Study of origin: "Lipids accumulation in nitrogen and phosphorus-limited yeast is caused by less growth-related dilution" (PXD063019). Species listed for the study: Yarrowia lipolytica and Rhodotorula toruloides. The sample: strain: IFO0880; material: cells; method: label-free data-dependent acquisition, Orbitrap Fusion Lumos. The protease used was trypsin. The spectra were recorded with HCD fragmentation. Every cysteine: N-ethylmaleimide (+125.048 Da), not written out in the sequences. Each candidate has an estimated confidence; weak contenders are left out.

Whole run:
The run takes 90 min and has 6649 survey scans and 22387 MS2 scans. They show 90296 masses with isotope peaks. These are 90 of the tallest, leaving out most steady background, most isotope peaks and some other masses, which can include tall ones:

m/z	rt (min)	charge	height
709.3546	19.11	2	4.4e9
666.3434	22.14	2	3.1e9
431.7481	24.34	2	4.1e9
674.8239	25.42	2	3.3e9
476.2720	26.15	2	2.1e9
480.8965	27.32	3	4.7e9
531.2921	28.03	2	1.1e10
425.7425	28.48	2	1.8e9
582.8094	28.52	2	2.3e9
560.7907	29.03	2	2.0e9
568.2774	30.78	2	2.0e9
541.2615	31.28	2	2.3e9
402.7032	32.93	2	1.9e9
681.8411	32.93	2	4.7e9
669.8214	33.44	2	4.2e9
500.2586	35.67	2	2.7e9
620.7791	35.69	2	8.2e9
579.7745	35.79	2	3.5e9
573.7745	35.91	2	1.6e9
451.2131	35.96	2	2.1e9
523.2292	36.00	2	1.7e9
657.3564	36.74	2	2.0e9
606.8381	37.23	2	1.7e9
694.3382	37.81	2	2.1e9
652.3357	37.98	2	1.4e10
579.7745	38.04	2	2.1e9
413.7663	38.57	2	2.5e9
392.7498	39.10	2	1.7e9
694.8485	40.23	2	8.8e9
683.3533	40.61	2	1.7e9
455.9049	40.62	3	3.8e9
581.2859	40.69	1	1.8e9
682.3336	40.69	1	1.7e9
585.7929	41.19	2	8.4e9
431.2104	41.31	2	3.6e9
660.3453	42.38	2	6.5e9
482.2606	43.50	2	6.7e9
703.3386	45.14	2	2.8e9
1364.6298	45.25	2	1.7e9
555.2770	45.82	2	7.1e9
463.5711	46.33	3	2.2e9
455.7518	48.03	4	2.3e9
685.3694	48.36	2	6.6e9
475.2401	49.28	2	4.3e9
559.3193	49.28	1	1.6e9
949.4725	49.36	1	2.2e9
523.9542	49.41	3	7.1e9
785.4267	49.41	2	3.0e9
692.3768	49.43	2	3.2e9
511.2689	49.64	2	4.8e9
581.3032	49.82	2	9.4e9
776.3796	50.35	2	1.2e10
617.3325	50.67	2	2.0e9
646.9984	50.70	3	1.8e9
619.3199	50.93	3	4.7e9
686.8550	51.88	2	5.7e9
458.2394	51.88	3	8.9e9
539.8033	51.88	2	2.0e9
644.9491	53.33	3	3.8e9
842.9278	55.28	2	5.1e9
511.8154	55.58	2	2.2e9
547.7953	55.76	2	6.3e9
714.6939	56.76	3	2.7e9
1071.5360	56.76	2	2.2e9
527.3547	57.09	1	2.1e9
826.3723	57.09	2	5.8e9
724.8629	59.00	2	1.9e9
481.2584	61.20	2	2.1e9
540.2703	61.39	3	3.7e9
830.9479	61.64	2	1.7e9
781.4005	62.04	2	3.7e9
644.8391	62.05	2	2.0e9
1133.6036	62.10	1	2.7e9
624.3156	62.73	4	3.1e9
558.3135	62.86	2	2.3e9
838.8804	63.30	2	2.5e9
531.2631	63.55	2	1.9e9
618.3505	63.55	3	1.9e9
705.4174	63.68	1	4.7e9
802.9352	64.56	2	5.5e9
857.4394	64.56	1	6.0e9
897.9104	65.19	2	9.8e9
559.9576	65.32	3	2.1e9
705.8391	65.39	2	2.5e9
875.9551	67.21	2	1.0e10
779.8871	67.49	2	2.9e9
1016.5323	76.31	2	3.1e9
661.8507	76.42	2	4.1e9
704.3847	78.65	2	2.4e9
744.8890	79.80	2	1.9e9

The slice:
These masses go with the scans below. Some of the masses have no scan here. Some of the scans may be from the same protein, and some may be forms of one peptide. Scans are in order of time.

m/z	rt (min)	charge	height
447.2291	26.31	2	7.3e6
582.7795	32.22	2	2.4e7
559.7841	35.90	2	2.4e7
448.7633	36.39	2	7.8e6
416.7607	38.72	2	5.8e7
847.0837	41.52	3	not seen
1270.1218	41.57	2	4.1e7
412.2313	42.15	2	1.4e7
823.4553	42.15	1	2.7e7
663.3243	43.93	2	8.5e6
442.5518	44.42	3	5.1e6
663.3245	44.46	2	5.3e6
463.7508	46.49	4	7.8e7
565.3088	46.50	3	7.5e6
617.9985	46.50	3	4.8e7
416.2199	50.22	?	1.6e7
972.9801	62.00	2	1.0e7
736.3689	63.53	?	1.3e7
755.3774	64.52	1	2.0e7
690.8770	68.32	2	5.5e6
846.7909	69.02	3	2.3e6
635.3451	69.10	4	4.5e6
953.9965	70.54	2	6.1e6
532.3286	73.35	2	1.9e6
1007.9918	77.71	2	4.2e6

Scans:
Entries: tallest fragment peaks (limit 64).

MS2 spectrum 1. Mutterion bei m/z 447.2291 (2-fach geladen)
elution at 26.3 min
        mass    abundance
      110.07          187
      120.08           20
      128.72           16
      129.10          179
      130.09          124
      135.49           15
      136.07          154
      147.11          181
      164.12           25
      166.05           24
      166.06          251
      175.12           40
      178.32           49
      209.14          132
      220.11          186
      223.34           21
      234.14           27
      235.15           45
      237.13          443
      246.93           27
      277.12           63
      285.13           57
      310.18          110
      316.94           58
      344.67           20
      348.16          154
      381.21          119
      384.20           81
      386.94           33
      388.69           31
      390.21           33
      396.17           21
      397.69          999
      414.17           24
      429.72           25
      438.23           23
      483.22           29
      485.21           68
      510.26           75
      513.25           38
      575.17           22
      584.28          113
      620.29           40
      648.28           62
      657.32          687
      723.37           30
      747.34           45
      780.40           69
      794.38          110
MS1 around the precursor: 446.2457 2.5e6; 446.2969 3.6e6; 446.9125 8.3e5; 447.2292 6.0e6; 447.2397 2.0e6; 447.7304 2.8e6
Peptide: VHFEAYK
Assignment confidence: 0.99
Alternative assignments: nothing close
Labelled peaks: [(397.69, "y6 2+"), (657.32, "y5"), (237.13, "b2"), (110.07, "imm(H)"), (147.11, "y1"), (129.10, "y1-H2O"), (136.07, "imm(Y)"), (348.16, "FEA internal"), (209.14, "a2"), (130.09, "y1-NH3"), (381.21, "y3"), (584.28, "b5"), (310.18, "y2"), (794.38, "y6"), (384.20, "b3"), (510.26, "y4"), (485.21, "HFEA internal"), (277.12, "FE internal"), (285.13, "HF internal"), (747.34, "b6"), (513.25, "b4"), (388.69, "y6-H2O 2+"), (414.17, "HFE internal"), (438.23, "parent-H2O 2+"), (396.17, "HFE-H2O internal"), (120.08, "imm(F)")]

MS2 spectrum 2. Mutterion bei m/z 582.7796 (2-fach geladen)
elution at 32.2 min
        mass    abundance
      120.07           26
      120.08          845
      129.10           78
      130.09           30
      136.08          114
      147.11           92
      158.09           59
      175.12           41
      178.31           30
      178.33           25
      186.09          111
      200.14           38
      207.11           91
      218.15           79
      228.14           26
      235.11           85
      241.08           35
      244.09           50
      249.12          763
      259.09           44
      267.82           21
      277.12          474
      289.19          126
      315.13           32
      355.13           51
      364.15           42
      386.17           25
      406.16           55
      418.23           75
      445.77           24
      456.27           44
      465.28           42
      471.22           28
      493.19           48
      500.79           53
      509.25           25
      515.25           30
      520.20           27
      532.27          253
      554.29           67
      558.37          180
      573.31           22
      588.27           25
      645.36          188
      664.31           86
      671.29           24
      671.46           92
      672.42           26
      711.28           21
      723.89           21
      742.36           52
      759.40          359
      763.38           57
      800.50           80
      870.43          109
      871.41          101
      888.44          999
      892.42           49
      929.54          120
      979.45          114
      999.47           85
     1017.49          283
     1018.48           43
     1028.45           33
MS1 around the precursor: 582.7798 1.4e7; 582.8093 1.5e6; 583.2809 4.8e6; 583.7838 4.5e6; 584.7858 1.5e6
Peptide: FEENLNEAAK
Assignment confidence: 0.99
Alternative assignments: nothing close
Labelled peaks: [(888.44, "y8"), (120.08, "imm(F)"), (249.12, "a2"), (277.12, "b2"), (759.40, "y7"), (1017.49, "y9"), (532.27, "y5"), (645.36, "y6"), (289.19, "y3"), (870.43, "y8-H2O"), (871.41, "y8-NH3"), (147.11, "y1"), (999.47, "y9-H2O"), (218.15, "y2"), (129.10, "y1-H2O"), (418.23, "y4"), (406.16, "b3"), (244.09, "EN internal"), (259.09, "EE internal"), (200.14, "y2-H2O"), (241.08, "EE-H2O internal"), (315.13, "NEA internal"), (515.25, "y5-NH3"), (130.09, "y1-NH3"), (471.22, "ENLN internal"), (520.20, "b4"), (228.14, "NL internal"), (386.17, "NEAA internal")]

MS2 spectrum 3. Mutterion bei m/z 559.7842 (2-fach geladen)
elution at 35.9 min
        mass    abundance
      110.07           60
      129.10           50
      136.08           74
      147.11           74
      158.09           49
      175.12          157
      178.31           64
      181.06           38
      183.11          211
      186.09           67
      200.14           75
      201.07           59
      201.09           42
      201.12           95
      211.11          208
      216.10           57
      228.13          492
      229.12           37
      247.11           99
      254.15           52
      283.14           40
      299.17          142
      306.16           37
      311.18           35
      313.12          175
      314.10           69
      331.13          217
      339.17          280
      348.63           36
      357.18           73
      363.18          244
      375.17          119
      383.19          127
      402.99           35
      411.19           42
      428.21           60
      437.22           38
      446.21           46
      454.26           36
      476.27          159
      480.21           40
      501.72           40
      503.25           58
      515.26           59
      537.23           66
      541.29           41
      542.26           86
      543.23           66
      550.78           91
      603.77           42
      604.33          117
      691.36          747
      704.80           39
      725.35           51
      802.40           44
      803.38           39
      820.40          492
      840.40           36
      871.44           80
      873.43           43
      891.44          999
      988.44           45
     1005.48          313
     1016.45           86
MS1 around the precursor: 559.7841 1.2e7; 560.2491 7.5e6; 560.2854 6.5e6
Peptide: LNAESQIGMR
Assignment confidence: 0.99
Alternative assignments: nothing close
Labelled peaks: [(891.44, "y8"), (691.36, "y6"), (820.40, "y7"), (228.13, "b2"), (1005.48, "y9"), (363.18, "y3"), (211.11, "b2-NH3"), (476.27, "y4"), (175.12, "y1"), (299.17, "b3"), (604.33, "y5"), (550.78, "parent-H2O 2+"), (200.14, "a2"), (186.09, "NA internal"), (428.21, "b4"), (503.25, "y9 2+"), (216.10, "SQ internal"), (158.09, "y1-NH3"), (802.40, "y7-H2O"), (873.43, "y8-H2O"), (201.09, "AE internal"), (411.19, "b4-NH3"), (803.38, "y7-NH3"), (437.22, "y8-H2O 2+"), (306.16, "y2")]

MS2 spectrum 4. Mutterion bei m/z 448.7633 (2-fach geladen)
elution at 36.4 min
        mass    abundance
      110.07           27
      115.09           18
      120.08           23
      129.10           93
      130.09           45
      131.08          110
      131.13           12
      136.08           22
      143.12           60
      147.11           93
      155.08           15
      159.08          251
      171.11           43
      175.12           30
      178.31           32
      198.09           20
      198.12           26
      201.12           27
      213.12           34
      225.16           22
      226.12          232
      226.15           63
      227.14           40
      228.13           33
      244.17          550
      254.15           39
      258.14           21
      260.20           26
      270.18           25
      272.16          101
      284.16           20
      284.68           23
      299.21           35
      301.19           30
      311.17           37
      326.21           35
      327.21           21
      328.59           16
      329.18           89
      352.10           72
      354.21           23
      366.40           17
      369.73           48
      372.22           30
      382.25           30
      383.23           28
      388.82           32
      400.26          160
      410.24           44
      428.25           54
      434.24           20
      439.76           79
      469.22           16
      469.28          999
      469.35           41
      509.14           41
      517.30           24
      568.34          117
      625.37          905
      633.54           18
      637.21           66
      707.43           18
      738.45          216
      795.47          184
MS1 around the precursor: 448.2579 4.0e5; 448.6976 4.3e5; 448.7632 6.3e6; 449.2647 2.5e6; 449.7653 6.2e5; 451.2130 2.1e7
Peptide: TGLGVPQPK
Assignment confidence: 0.99
Alternative assignments: nothing close
Labelled peaks: [(469.28, "y4"), (625.37, "y6"), (244.17, "y2"), (159.08, "b2"), (226.12, "PQ internal"), (738.45, "y7"), (795.47, "y8"), (400.26, "a5"), (568.34, "y5"), (131.08, "a2"), (272.16, "b3"), (129.10, "y1-H2O"), (147.11, "y1"), (329.18, "b4"), (439.76, "parent-H2O 2+"), (226.15, "y2-H2O"), (143.12, "GL-CO internal"), (428.25, "b5"), (369.73, "y7 2+"), (130.09, "y1-NH3"), (410.24, "b5-H2O"), (171.11, "GL internal"), (227.14, "y2-NH3"), (254.15, "b3-H2O"), (311.17, "b4-H2O"), (228.13, "GLG internal"), (301.19, "a4"), (372.22, "y3"), (198.12, "PQ-CO internal"), (270.18, "LGV internal"), (354.21, "y3-H2O"), (284.68, "y5 2+"), (327.21, "GLGV internal")]

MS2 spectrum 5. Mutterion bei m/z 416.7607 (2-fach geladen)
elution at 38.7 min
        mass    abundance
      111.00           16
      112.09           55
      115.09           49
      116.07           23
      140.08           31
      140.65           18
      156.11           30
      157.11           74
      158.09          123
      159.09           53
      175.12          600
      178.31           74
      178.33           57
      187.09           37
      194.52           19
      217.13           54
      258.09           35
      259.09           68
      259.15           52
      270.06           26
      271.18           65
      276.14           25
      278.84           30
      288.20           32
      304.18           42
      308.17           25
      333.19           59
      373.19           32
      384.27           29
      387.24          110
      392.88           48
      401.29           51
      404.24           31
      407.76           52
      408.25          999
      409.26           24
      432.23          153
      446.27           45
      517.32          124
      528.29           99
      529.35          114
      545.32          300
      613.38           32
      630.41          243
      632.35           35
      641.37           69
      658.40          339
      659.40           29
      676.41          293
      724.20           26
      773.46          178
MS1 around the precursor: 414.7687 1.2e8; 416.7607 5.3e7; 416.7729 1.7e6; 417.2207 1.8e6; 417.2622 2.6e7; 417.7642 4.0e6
Peptide: RAFGLLR
Assignment confidence: 0.55
Alternative assignments: another sequence or form (prob. 0.45)
Labelled peaks: [(408.25, "parent-NH3 2+"), (175.12, "y1"), (658.40, "b6"), (545.32, "b5"), (676.41, "y6"), (630.41, "a6"), (432.23, "b4"), (517.32, "a5"), (158.09, "y1-NH3"), (528.29, "b5-NH3"), (157.11, "y1-H2O"), (641.37, "b6-NH3"), (271.18, "y2-NH3"), (112.09, "imm(R-NH3)"), (407.76, "parent-H2O 2+"), (401.29, "y3"), (288.20, "y2"), (404.24, "a4"), (659.40, "y6-NH3"), (384.27, "y3-NH3")]

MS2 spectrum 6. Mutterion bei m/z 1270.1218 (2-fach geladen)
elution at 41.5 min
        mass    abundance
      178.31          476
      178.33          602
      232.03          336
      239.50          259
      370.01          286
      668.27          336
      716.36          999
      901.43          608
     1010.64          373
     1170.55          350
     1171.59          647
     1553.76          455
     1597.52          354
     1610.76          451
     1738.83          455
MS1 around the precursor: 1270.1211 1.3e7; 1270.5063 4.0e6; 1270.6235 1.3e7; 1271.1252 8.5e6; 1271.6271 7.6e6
Peptide: LNGSSASIAGAGPAGGEAAVGQPQQESK
Assignment confidence: 0.60
Alternative assignments: another sequence or form (prob. 0.40)
Labelled peaks: [(716.36, "y6"), (901.43, "y8"), (1553.76, "y16"), (1738.83, "y19"), (1610.76, "y17")]

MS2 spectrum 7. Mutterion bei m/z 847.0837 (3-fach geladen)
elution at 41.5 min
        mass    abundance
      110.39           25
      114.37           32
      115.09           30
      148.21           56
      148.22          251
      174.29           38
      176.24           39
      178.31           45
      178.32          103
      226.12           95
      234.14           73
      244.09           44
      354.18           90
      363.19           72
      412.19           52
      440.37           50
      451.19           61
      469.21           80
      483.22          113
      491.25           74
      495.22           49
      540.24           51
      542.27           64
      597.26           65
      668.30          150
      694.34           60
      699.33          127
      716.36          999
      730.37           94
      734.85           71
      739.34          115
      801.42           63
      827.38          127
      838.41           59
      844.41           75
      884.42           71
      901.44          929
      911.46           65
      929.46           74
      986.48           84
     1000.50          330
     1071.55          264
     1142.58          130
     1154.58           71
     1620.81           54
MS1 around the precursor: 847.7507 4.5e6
Peptide: LNGSSASIAGAGPAGGEAAVGQPQQESK
Assignment confidence: 0.99
Alternative assignments: nothing close
Labelled peaks: [(716.36, "y6"), (901.44, "y8"), (1000.50, "y9"), (1071.55, "y10"), (1142.58, "y11"), (827.38, "y7-NH3"), (699.33, "y6-NH3"), (483.22, "PQQE internal"), (226.12, "QP internal"), (730.37, "b8"), (354.18, "b4-H2O"), (986.48, "b12"), (844.41, "y7"), (491.25, "y4"), (929.46, "b11"), (234.14, "y2"), (363.19, "y3"), (884.42, "y8-NH3"), (1154.58, "b14"), (911.46, "b11-H2O"), (801.42, "b9"), (1620.81, "b20-H2O"), (244.09, "GGE internal")]

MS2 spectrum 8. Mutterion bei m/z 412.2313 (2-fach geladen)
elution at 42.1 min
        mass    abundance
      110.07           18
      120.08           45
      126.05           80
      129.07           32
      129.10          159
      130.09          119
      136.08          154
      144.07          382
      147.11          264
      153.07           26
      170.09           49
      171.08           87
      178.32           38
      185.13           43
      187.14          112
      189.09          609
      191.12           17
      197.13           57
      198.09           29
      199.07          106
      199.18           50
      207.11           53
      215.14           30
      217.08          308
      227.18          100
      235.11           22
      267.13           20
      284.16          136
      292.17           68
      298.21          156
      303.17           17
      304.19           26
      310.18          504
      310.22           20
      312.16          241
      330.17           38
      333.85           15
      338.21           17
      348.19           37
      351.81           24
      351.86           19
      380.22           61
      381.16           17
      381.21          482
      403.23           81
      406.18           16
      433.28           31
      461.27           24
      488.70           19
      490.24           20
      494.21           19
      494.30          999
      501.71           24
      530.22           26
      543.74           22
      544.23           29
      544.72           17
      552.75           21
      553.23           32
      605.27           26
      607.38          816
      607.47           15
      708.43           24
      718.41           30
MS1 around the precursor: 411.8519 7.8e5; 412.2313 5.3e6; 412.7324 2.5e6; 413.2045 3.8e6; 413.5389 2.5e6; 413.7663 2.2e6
Peptide: DTILAYK
Assignment confidence: 0.99
Alternative assignments: nothing close
Labelled peaks: [(494.30, "y4"), (607.38, "y5"), (189.09, "a2"), (310.18, "y2"), (381.21, "y3"), (217.08, "b2"), (147.11, "y1"), (312.16, "b3-H2O"), (129.10, "y1-H2O"), (298.21, "ILA internal"), (136.08, "imm(Y)"), (130.09, "y1-NH3"), (187.14, "TI-CO internal"), (199.07, "b2-H2O"), (227.18, "IL internal"), (403.23, "parent-H2O 2+"), (292.17, "y2-H2O"), (197.13, "TI-H2O internal"), (207.11, "AY-CO internal"), (199.18, "IL-CO internal"), (185.13, "LA internal"), (330.17, "b3"), (348.19, "LAY internal"), (215.14, "TI internal"), (304.19, "y5 2+"), (708.43, "y6"), (461.27, "ILAY internal"), (235.11, "AY internal")]

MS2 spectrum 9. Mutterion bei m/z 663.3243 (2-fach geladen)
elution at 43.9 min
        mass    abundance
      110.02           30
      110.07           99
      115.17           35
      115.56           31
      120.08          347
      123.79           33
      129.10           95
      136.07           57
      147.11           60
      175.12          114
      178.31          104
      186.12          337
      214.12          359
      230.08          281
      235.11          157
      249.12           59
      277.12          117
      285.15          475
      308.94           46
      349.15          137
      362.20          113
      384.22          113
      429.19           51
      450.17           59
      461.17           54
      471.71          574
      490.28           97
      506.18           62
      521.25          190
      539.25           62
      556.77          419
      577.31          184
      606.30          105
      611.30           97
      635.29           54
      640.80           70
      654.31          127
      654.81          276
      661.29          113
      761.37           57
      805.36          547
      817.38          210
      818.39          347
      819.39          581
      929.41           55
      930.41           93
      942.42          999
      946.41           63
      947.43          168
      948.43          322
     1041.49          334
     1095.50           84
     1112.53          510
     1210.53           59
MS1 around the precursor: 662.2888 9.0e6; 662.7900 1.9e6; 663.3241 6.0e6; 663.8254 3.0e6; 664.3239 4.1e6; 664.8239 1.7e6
Peptide: NVAVHCSPAFR
Assignment confidence: 0.99
Alternative assignments: nothing close
Labelled peaks: [(942.42, "y7"), (471.71, "y7 2+"), (805.36, "y6"), (1112.53, "y9"), (285.15, "b3"), (556.77, "y9 2+"), (214.12, "b2"), (120.08, "imm(F)"), (186.12, "a2"), (1041.49, "y8"), (654.81, "parent-NH3 2+"), (577.31, "y5"), (654.31, "parent-H2O 2+"), (175.12, "y1"), (384.22, "b4"), (606.30, "y10 2+"), (110.07, "imm(H)"), (490.28, "y4"), (1095.50, "y9-NH3")]
Likely co-fragmented peptide: GGDFEGVCASQK (2+), giving y1 147.11, b3 230.08, y3 362.20, y5 661.29, y7 817.38

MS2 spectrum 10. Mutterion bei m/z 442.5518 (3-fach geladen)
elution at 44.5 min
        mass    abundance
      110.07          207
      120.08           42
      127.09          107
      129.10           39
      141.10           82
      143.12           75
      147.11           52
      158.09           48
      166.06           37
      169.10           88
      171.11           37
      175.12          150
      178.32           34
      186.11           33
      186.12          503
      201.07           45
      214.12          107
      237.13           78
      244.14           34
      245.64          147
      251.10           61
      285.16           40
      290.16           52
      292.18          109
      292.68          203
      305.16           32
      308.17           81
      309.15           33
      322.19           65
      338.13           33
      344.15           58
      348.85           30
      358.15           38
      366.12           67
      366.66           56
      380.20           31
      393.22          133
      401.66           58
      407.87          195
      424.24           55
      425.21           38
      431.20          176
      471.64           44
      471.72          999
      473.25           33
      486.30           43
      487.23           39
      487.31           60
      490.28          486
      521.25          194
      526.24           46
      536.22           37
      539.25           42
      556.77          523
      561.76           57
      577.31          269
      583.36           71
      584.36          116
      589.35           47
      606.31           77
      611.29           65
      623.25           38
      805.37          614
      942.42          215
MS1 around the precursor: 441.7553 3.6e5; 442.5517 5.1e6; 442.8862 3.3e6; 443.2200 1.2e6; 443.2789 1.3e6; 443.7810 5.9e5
The same neutral mass as scan 9, at another charge. Shared peaks include that scan's y1, y4, y5, y6, y7, y7 2+, y9 2+ and y10 2+.
Peptide: NVAVHCSPAFR
Assignment confidence: 0.99
Alternative assignments: nothing close
Labelled peaks: [(471.72, "y7 2+"), (805.37, "y6"), (556.77, "y9 2+"), (186.12, "a2"), (490.28, "y4"), (577.31, "y5"), (942.42, "y7"), (110.07, "imm(H)"), (521.25, "y8 2+"), (175.12, "y1"), (245.64, "y4 2+"), (393.22, "y3"), (214.12, "b2"), (169.10, "PA internal"), (141.10, "PA-CO internal"), (308.17, "AVH internal"), (237.13, "VH internal"), (606.31, "y10 2+"), (143.12, "VA-CO internal"), (366.12, "HC internal"), (322.19, "y2"), (366.66, "b6-NH3 2+"), (158.09, "y1-NH3"), (120.08, "imm(F)"), (285.16, "b3"), (536.22, "AVHC internal"), (171.11, "VA internal"), (473.25, "y4-NH3"), (338.13, "HC-CO internal"), (305.16, "y2-NH3")]

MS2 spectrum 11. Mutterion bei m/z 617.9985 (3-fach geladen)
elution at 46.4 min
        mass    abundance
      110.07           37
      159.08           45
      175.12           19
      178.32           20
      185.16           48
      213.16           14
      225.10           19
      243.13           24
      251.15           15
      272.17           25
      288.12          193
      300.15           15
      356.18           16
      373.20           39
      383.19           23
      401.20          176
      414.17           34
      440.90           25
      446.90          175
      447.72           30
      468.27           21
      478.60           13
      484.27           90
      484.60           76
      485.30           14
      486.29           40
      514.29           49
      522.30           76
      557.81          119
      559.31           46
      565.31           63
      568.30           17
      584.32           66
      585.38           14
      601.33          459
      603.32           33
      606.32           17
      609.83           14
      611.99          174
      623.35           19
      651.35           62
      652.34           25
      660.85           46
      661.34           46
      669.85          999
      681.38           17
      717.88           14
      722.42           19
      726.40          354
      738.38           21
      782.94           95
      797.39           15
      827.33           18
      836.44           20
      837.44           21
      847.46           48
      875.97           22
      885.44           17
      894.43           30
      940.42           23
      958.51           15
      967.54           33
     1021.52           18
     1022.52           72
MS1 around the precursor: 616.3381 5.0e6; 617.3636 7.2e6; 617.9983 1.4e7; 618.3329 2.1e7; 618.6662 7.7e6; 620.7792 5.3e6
Peptide: TGELIHSFPATNVGRPR
Assignment confidence: 0.99
Alternative assignments: nothing close
Labelled peaks: [(669.85, "y12 2+"), (601.33, "y11 2+"), (726.40, "y13 2+"), (288.12, "b3"), (401.20, "b4"), (611.99, "parent-H2O 3+"), (557.81, "y10 2+"), (782.94, "y14 2+"), (484.27, "y9 2+"), (522.30, "y14 3+"), (584.32, "y16 3+"), (565.31, "y15 3+"), (651.35, "b6"), (514.29, "b5"), (847.46, "y15 2+"), (660.85, "y12-H2O 2+"), (661.34, "y12-NH3 2+"), (159.08, "b2"), (486.29, "a5"), (373.20, "a4"), (110.07, "imm(H)"), (967.54, "y9"), (272.17, "y2"), (243.13, "EL internal"), (383.19, "b4-H2O"), (875.97, "y16 2+"), (738.38, "b7"), (468.27, "y4-NH3"), (225.10, "HS internal"), (623.35, "a6"), (175.12, "y1"), (885.44, "b8"), (681.38, "y6-NH3"), (251.15, "IH internal"), (300.15, "GEL internal"), (485.30, "y4"), (717.88, "y13-NH3 2+")]

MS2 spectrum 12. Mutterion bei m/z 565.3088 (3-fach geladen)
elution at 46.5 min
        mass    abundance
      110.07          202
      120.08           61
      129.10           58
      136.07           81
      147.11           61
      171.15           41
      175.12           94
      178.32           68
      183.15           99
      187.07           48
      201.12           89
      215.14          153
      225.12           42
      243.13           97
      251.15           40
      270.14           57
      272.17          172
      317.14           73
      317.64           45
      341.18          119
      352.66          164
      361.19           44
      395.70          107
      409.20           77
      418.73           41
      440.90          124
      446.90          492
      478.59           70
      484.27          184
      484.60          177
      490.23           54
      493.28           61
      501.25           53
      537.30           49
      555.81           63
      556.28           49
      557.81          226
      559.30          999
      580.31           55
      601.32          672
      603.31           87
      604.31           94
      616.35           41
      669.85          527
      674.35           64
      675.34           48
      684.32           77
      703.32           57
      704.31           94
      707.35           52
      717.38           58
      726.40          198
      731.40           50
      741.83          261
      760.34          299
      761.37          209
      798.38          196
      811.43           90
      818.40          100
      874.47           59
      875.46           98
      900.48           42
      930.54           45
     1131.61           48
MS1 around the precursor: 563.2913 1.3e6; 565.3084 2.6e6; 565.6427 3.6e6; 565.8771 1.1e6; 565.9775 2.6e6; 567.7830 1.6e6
Relative to scan 11, this peptide measures about 158.07 Da lighter. The two peak together, so the shorter may have broken off the longer in the ion source. Recurring here: scan 11's y1, y2, y9 2+, y10 2+, y11 2+, y12 2+ and y13 2+. Moved by the same mass: that scan's b4 to 243.13 (b2 here), b6 to 493.28 (b4 here), b7 to 580.31 (b5 here).
Peptide: ELIHSFPATNVGRPR
Assignment confidence: 0.99
Alternative assignments: nothing close
Labelled peaks: [(559.30, "parent-H2O 3+"), (601.32, "y11 2+"), (669.85, "y12 2+"), (446.90, "y12 3+"), (557.81, "y10 2+"), (110.07, "imm(H)"), (726.40, "y13 2+"), (484.27, "y9 2+"), (484.60, "y13 3+"), (272.17, "y2"), (215.14, "a2"), (243.13, "b2"), (175.12, "y1"), (120.08, "imm(F)"), (493.28, "b4"), (717.38, "y13-H2O 2+"), (270.14, "PAT internal"), (580.31, "b5"), (225.12, "b2-H2O"), (251.15, "IH internal")]

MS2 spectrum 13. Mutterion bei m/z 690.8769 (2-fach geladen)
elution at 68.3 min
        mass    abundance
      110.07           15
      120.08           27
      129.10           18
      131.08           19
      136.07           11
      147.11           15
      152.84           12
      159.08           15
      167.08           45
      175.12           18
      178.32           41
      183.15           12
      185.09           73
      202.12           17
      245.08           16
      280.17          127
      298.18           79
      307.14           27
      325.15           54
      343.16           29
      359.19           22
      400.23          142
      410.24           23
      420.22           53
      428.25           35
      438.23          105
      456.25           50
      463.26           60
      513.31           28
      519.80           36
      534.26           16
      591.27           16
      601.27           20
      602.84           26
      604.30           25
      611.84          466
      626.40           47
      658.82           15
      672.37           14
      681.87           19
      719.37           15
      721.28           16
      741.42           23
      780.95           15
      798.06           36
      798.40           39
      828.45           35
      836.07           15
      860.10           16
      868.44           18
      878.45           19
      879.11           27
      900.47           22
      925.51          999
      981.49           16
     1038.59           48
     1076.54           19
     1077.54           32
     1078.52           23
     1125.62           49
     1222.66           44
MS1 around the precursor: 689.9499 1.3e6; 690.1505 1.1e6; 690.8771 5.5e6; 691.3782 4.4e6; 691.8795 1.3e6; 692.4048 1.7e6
Peptide: SAPSLPSDLIPGAR
Assignment confidence: 0.99
Alternative assignments: nothing close
Labelled peaks: [(925.51, "y9"), (611.84, "y12 2+"), (400.23, "y4"), (280.17, "PSL-H2O internal"), (438.23, "b5-H2O"), (298.18, "PSL internal"), (185.09, "PS internal"), (463.26, "y9 2+"), (325.15, "b4-H2O"), (456.25, "b5"), (1125.62, "y11"), (1038.59, "y10"), (626.40, "y6"), (167.08, "PS-H2O internal"), (1222.66, "y12"), (519.80, "y10 2+"), (828.45, "y8"), (343.16, "b4"), (513.31, "y5"), (602.84, "y12-H2O 2+"), (741.42, "y7"), (131.08, "a2"), (681.87, "parent-H2O 2+"), (868.44, "b9"), (175.12, "y1"), (159.08, "b2")]

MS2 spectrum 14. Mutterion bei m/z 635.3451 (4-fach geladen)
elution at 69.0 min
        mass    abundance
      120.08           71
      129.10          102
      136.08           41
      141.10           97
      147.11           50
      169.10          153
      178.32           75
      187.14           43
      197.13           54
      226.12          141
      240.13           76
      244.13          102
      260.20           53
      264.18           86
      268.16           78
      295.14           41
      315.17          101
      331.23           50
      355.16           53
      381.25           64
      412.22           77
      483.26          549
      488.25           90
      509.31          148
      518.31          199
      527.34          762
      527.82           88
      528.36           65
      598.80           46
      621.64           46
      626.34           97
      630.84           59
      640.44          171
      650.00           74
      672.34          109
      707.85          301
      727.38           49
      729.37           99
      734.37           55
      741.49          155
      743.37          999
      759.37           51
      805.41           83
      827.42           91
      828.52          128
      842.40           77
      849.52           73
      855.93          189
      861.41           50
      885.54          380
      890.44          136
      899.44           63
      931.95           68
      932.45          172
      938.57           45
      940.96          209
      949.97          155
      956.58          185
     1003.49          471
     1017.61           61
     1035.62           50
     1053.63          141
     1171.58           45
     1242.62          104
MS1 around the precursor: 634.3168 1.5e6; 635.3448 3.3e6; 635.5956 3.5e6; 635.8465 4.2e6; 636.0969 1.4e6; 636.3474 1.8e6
Peptide: KDPAAPFDKPEFAAPAGSTIPVALK
Assignment confidence: 0.99
Alternative assignments: nothing close
Labelled peaks: [(743.37, "b14 2+"), (483.26, "b5"), (885.54, "y9"), (707.85, "b13 2+"), (940.96, "b19-H2O 2+"), (518.31, "y11-H2O 2+"), (855.93, "b17 2+"), (956.58, "y10"), (640.44, "y6"), (741.49, "y7"), (949.97, "b19 2+"), (169.10, "PA internal"), (226.12, "b2-H2O"), (1053.63, "y11"), (890.44, "b18-H2O 2+"), (828.52, "y8"), (672.34, "b12 2+"), (129.10, "y1-H2O"), (244.13, "b2"), (141.10, "PA-CO internal"), (827.42, "b16 2+"), (488.25, "PFDK internal"), (264.18, "y5 2+"), (268.16, "PVA internal"), (842.40, "b8"), (412.22, "b4"), (240.13, "PAA internal"), (120.08, "imm(F)"), (381.25, "IPVA internal"), (899.44, "b18 2+"), (630.84, "parent-H2O 4+"), (734.37, "b14-H2O 2+"), (197.13, "PV internal"), (355.16, "DPAA internal"), (260.20, "y2"), (147.11, "y1"), (1035.62, "y11-H2O"), (331.23, "y3"), (727.38, "b7"), (598.80, "b11 2+"), (938.57, "y10-H2O")]

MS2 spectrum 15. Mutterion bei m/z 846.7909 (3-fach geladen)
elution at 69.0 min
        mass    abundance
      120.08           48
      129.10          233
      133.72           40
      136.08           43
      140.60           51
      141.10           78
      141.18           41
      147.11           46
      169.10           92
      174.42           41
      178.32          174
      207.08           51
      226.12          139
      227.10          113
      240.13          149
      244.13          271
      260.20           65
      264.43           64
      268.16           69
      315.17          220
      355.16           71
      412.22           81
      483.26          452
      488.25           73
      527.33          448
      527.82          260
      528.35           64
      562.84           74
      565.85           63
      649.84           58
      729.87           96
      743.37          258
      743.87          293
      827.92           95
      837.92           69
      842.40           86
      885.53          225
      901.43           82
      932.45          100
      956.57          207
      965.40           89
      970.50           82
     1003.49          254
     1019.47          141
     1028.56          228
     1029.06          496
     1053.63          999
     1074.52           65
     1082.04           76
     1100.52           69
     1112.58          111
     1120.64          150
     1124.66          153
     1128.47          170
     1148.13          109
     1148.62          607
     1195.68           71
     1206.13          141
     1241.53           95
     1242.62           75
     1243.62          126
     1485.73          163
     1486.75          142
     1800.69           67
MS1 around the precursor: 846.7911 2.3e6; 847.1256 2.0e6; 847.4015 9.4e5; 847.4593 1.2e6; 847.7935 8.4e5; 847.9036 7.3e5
Same neutral mass as scan 14, in a different charge state and at about the same time. Recurring here: that scan's b5, b8, b14 2+, y1, y2, y9, y10 and y11.
Peptide: KDPAAPFDKPEFAAPAGSTIPVALK
Assignment confidence: 0.90
Alternative assignments: nothing close
Labelled peaks: [(1053.63, "y11"), (1029.06, "y20 2+ iso1"), (483.26, "b5"), (527.33, "y11 2+"), (743.87, "b14 2+ iso1"), (244.13, "b2"), (743.37, "b14 2+"), (129.10, "y1-H2O"), (1028.56, "y20 2+"), (885.53, "y9"), (956.57, "y10"), (1485.73, "b14"), (1124.66, "y12"), (240.13, "PAA internal"), (226.12, "b2-H2O"), (227.10, "b2-NH3"), (1148.13, "y23 2+"), (169.10, "PA internal"), (842.40, "b8"), (970.50, "b9"), (412.22, "b4"), (141.10, "PA-CO internal"), (562.84, "y12 2+"), (488.25, "PFDK internal"), (355.16, "DPAA internal"), (268.16, "PVA internal"), (260.20, "y2"), (120.08, "imm(F)"), (147.11, "y1")]

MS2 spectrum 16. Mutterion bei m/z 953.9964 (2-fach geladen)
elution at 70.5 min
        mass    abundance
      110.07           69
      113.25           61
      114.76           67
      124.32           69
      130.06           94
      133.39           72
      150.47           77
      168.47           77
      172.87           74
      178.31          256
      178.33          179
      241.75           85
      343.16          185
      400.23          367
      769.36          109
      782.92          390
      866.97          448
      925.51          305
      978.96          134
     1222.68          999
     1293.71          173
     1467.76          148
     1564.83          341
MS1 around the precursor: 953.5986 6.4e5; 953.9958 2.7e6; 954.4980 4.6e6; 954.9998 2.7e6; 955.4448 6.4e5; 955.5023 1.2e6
Relative to scan 13, the neutral mass is about 526.24 Da heavier. Recurring here: that scan's y4, y9 and y12. Shifted by that mass, divided by the ion's charge: scan 13's y10 to 1564.83 (y16 here), y10 2+ to 782.92 (y16 2+ here).
Peptide: SSPAPSSAPSLPSDLIPGAR
Assignment confidence: 0.90
Alternative assignments: nothing close
Labelled peaks: [(1222.68, "y12"), (866.97, "y18 2+"), (782.92, "y16 2+"), (400.23, "y4"), (1564.83, "y16"), (925.51, "y9"), (343.16, "b4"), (1293.71, "y13")]

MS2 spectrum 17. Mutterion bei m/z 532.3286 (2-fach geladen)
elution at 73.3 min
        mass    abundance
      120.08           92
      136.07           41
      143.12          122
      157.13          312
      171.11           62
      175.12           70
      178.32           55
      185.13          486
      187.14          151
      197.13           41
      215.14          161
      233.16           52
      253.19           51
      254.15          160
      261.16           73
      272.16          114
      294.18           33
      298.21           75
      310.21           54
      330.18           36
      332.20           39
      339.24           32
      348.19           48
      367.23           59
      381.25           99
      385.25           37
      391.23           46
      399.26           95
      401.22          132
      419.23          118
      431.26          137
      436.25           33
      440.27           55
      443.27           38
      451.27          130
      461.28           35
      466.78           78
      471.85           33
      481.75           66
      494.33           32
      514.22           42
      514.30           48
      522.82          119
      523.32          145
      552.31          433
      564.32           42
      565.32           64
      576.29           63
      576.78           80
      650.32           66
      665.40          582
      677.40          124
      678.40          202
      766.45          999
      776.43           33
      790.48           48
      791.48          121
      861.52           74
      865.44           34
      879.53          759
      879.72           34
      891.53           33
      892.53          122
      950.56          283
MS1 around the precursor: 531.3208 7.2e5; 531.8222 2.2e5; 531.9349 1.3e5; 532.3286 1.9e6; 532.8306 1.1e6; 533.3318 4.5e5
Peptide: LALTLTYLR
Assignment confidence: 0.99
Alternative assignments: nothing close
Labelled peaks: [(766.45, "y6"), (879.53, "y7"), (665.40, "y5"), (185.13, "b2"), (552.31, "y4"), (157.13, "a2"), (950.56, "y8"), (215.14, "LT internal"), (187.14, "LT-CO internal"), (523.32, "parent-H2O 2+"), (431.26, "y7-H2O 2+"), (451.27, "y3"), (381.25, "b4-H2O"), (399.26, "b4"), (466.78, "y8-H2O 2+"), (298.21, "b3"), (861.52, "y7-H2O"), (175.12, "y1"), (440.27, "y7 2+"), (197.13, "LT-H2O internal"), (136.07, "imm(Y)"), (494.33, "b5-H2O")]
Likely co-fragmented peptide: GLTLIQAAFK (2+), giving b2 171.11, b3 272.16, y2 294.18, b4 385.25, y4 436.25, y5 564.32, y6 677.40, y7 790.48, y8 891.53

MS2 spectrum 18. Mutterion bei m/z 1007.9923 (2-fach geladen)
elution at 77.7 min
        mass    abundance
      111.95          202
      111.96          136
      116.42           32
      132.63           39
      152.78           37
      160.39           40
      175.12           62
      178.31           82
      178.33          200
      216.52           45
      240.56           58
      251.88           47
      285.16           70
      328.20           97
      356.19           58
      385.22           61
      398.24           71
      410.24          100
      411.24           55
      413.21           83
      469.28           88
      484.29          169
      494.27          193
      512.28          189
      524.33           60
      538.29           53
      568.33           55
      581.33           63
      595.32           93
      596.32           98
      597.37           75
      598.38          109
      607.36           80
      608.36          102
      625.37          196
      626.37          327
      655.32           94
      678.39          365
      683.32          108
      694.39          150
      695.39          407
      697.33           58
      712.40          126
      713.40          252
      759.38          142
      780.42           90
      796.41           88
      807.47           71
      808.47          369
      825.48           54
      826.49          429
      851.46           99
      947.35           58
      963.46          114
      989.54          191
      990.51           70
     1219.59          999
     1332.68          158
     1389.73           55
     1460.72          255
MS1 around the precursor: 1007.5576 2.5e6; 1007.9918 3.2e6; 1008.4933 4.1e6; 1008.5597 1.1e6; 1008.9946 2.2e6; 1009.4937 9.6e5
Peptide: VACGVGAIPSFEPVTEGEK
Assignment confidence: 0.60
Alternative assignments: another sequence or form (prob. 0.40)
Labelled peaks: [(1219.59, "y11"), (1460.72, "y14"), (1332.68, "y12"), (759.38, "y7"), (683.32, "b7"), (655.32, "a7"), (796.41, "b8"), (285.16, "GVGA internal")]

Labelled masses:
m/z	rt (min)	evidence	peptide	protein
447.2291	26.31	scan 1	VHFEAYK	RHTO0S11e06964g1_1 (A0A061BG76)
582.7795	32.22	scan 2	FEENLNEAAK	RHTO0S11e06964g1_1 (A0A061BG76)
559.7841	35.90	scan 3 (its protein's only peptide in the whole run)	LNAESQIGMR	BY PROTMAP: gi|647399992|emb|CDR45043.1| RHTO0S10e04456g1_1 [Rhodosporidium toruloides] (A0A0K3CCG6) (rests on one peptide)
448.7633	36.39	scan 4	TGLGVPQPK	G-patch domain-containing protein (A0A0K3CSY8)
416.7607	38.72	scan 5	RAFGLLR (uncertain)	G-patch domain-containing protein (A0A0K3CSY8), if the peptide is right
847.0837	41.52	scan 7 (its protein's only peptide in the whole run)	LNGSSASIAGAGPAGGEAAVGQPQQESK	DUF788-domain-containing protein (A0A2T0A905) (rests on one peptide)
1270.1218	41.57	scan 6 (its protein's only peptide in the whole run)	LNGSSASIAGAGPAGGEAAVGQPQQESK (uncertain)	DUF788-domain-containing protein (A0A2T0A905), if the peptide is right (rests on one peptide)
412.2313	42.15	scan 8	DTILAYK	Tubulin-folding cofactor B (A0A0K3CNL0)
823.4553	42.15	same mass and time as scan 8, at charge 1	DTILAYK	Tubulin-folding cofactor B (A0A0K3CNL0)
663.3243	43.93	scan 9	NVAVHCSPAFR	Small ribosomal subunit protein uS17 (A0A2T0AA83)
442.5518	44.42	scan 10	NVAVHCSPAFR	Small ribosomal subunit protein uS17 (A0A2T0AA83)
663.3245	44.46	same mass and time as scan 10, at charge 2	NVAVHCSPAFR	Small ribosomal subunit protein uS17 (A0A2T0AA83)
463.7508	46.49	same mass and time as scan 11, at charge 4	TGELIHSFPATNVGRPR	WD40-repeat-containing domain protein (A0A2T0ABP8)
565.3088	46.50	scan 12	ELIHSFPATNVGRPR	WD40-repeat-containing domain protein (A0A2T0ABP8)
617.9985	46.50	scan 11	TGELIHSFPATNVGRPR	WD40-repeat-containing domain protein (A0A2T0ABP8)
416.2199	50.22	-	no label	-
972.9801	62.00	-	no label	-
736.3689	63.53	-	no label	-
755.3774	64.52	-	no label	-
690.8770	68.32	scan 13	SAPSLPSDLIPGAR	Tubulin-folding cofactor B (A0A0K3CNL0)
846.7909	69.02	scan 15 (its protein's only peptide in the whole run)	KDPAAPFDKPEFAAPAGSTIPVALK	BY PROTMAP: gi|647395030|emb|CDR36266.1| RHTO0S01e17876g1_1 [Rhodosporidium toruloides] (A0A0K3C7W9) (rests on one peptide)
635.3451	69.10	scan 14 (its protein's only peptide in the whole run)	KDPAAPFDKPEFAAPAGSTIPVALK	BY PROTMAP: gi|647395030|emb|CDR36266.1| RHTO0S01e17876g1_1 [Rhodosporidium toruloides] (A0A0K3C7W9) (rests on one peptide)
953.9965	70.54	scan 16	SSPAPSSAPSLPSDLIPGAR	Tubulin-folding cofactor B (A0A0K3CNL0)
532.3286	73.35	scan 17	LALTLTYLR	G-patch domain-containing protein (A0A0K3CSY8)
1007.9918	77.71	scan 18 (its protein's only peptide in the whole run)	VACGVGAIPSFEPVTEGEK (uncertain)	BY PROTMAP: gi|472583678|gb|EMS21302.1| pentafunctional AROM polypeptide [Rhodosporidium toruloides NP11] gi|647403278|emb|CDR49420.1| RHTO0S26e01376g1_1 [Rhodosporidium toruloides] (A0A0K3CH78), if the peptide is right (rests on one peptide)

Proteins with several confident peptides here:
- Scans 1 and 2: 2 peptides of RHTO0S11e06964g1_1 (RHTO0S_11e06964g, A0A061BG76). These scans cover residues 24-40 of its 266 residues.
- Scans 4 and 17: 2 peptides of G-patch domain-containing protein (FGENESH: predicted gene_12.317, A0A0K3CSY8). These scans cover residues 169-177 and 361-369 of its 400 residues. Scan 5 may belong here too.
- Scans 8, 13 and 16: 3 peptides of Tubulin-folding cofactor B (FGENESH: predicted gene_16.106, A0A0K3CNL0). These scans cover residues 125-131 and 143-162 of its 252 residues.
- Scans 11 and 12: 2 peptides of WD40-repeat-containing domain protein (AAT19DRAFT_14438, A0A2T0ABP8). These scans cover residues 664-680 of its 949 residues.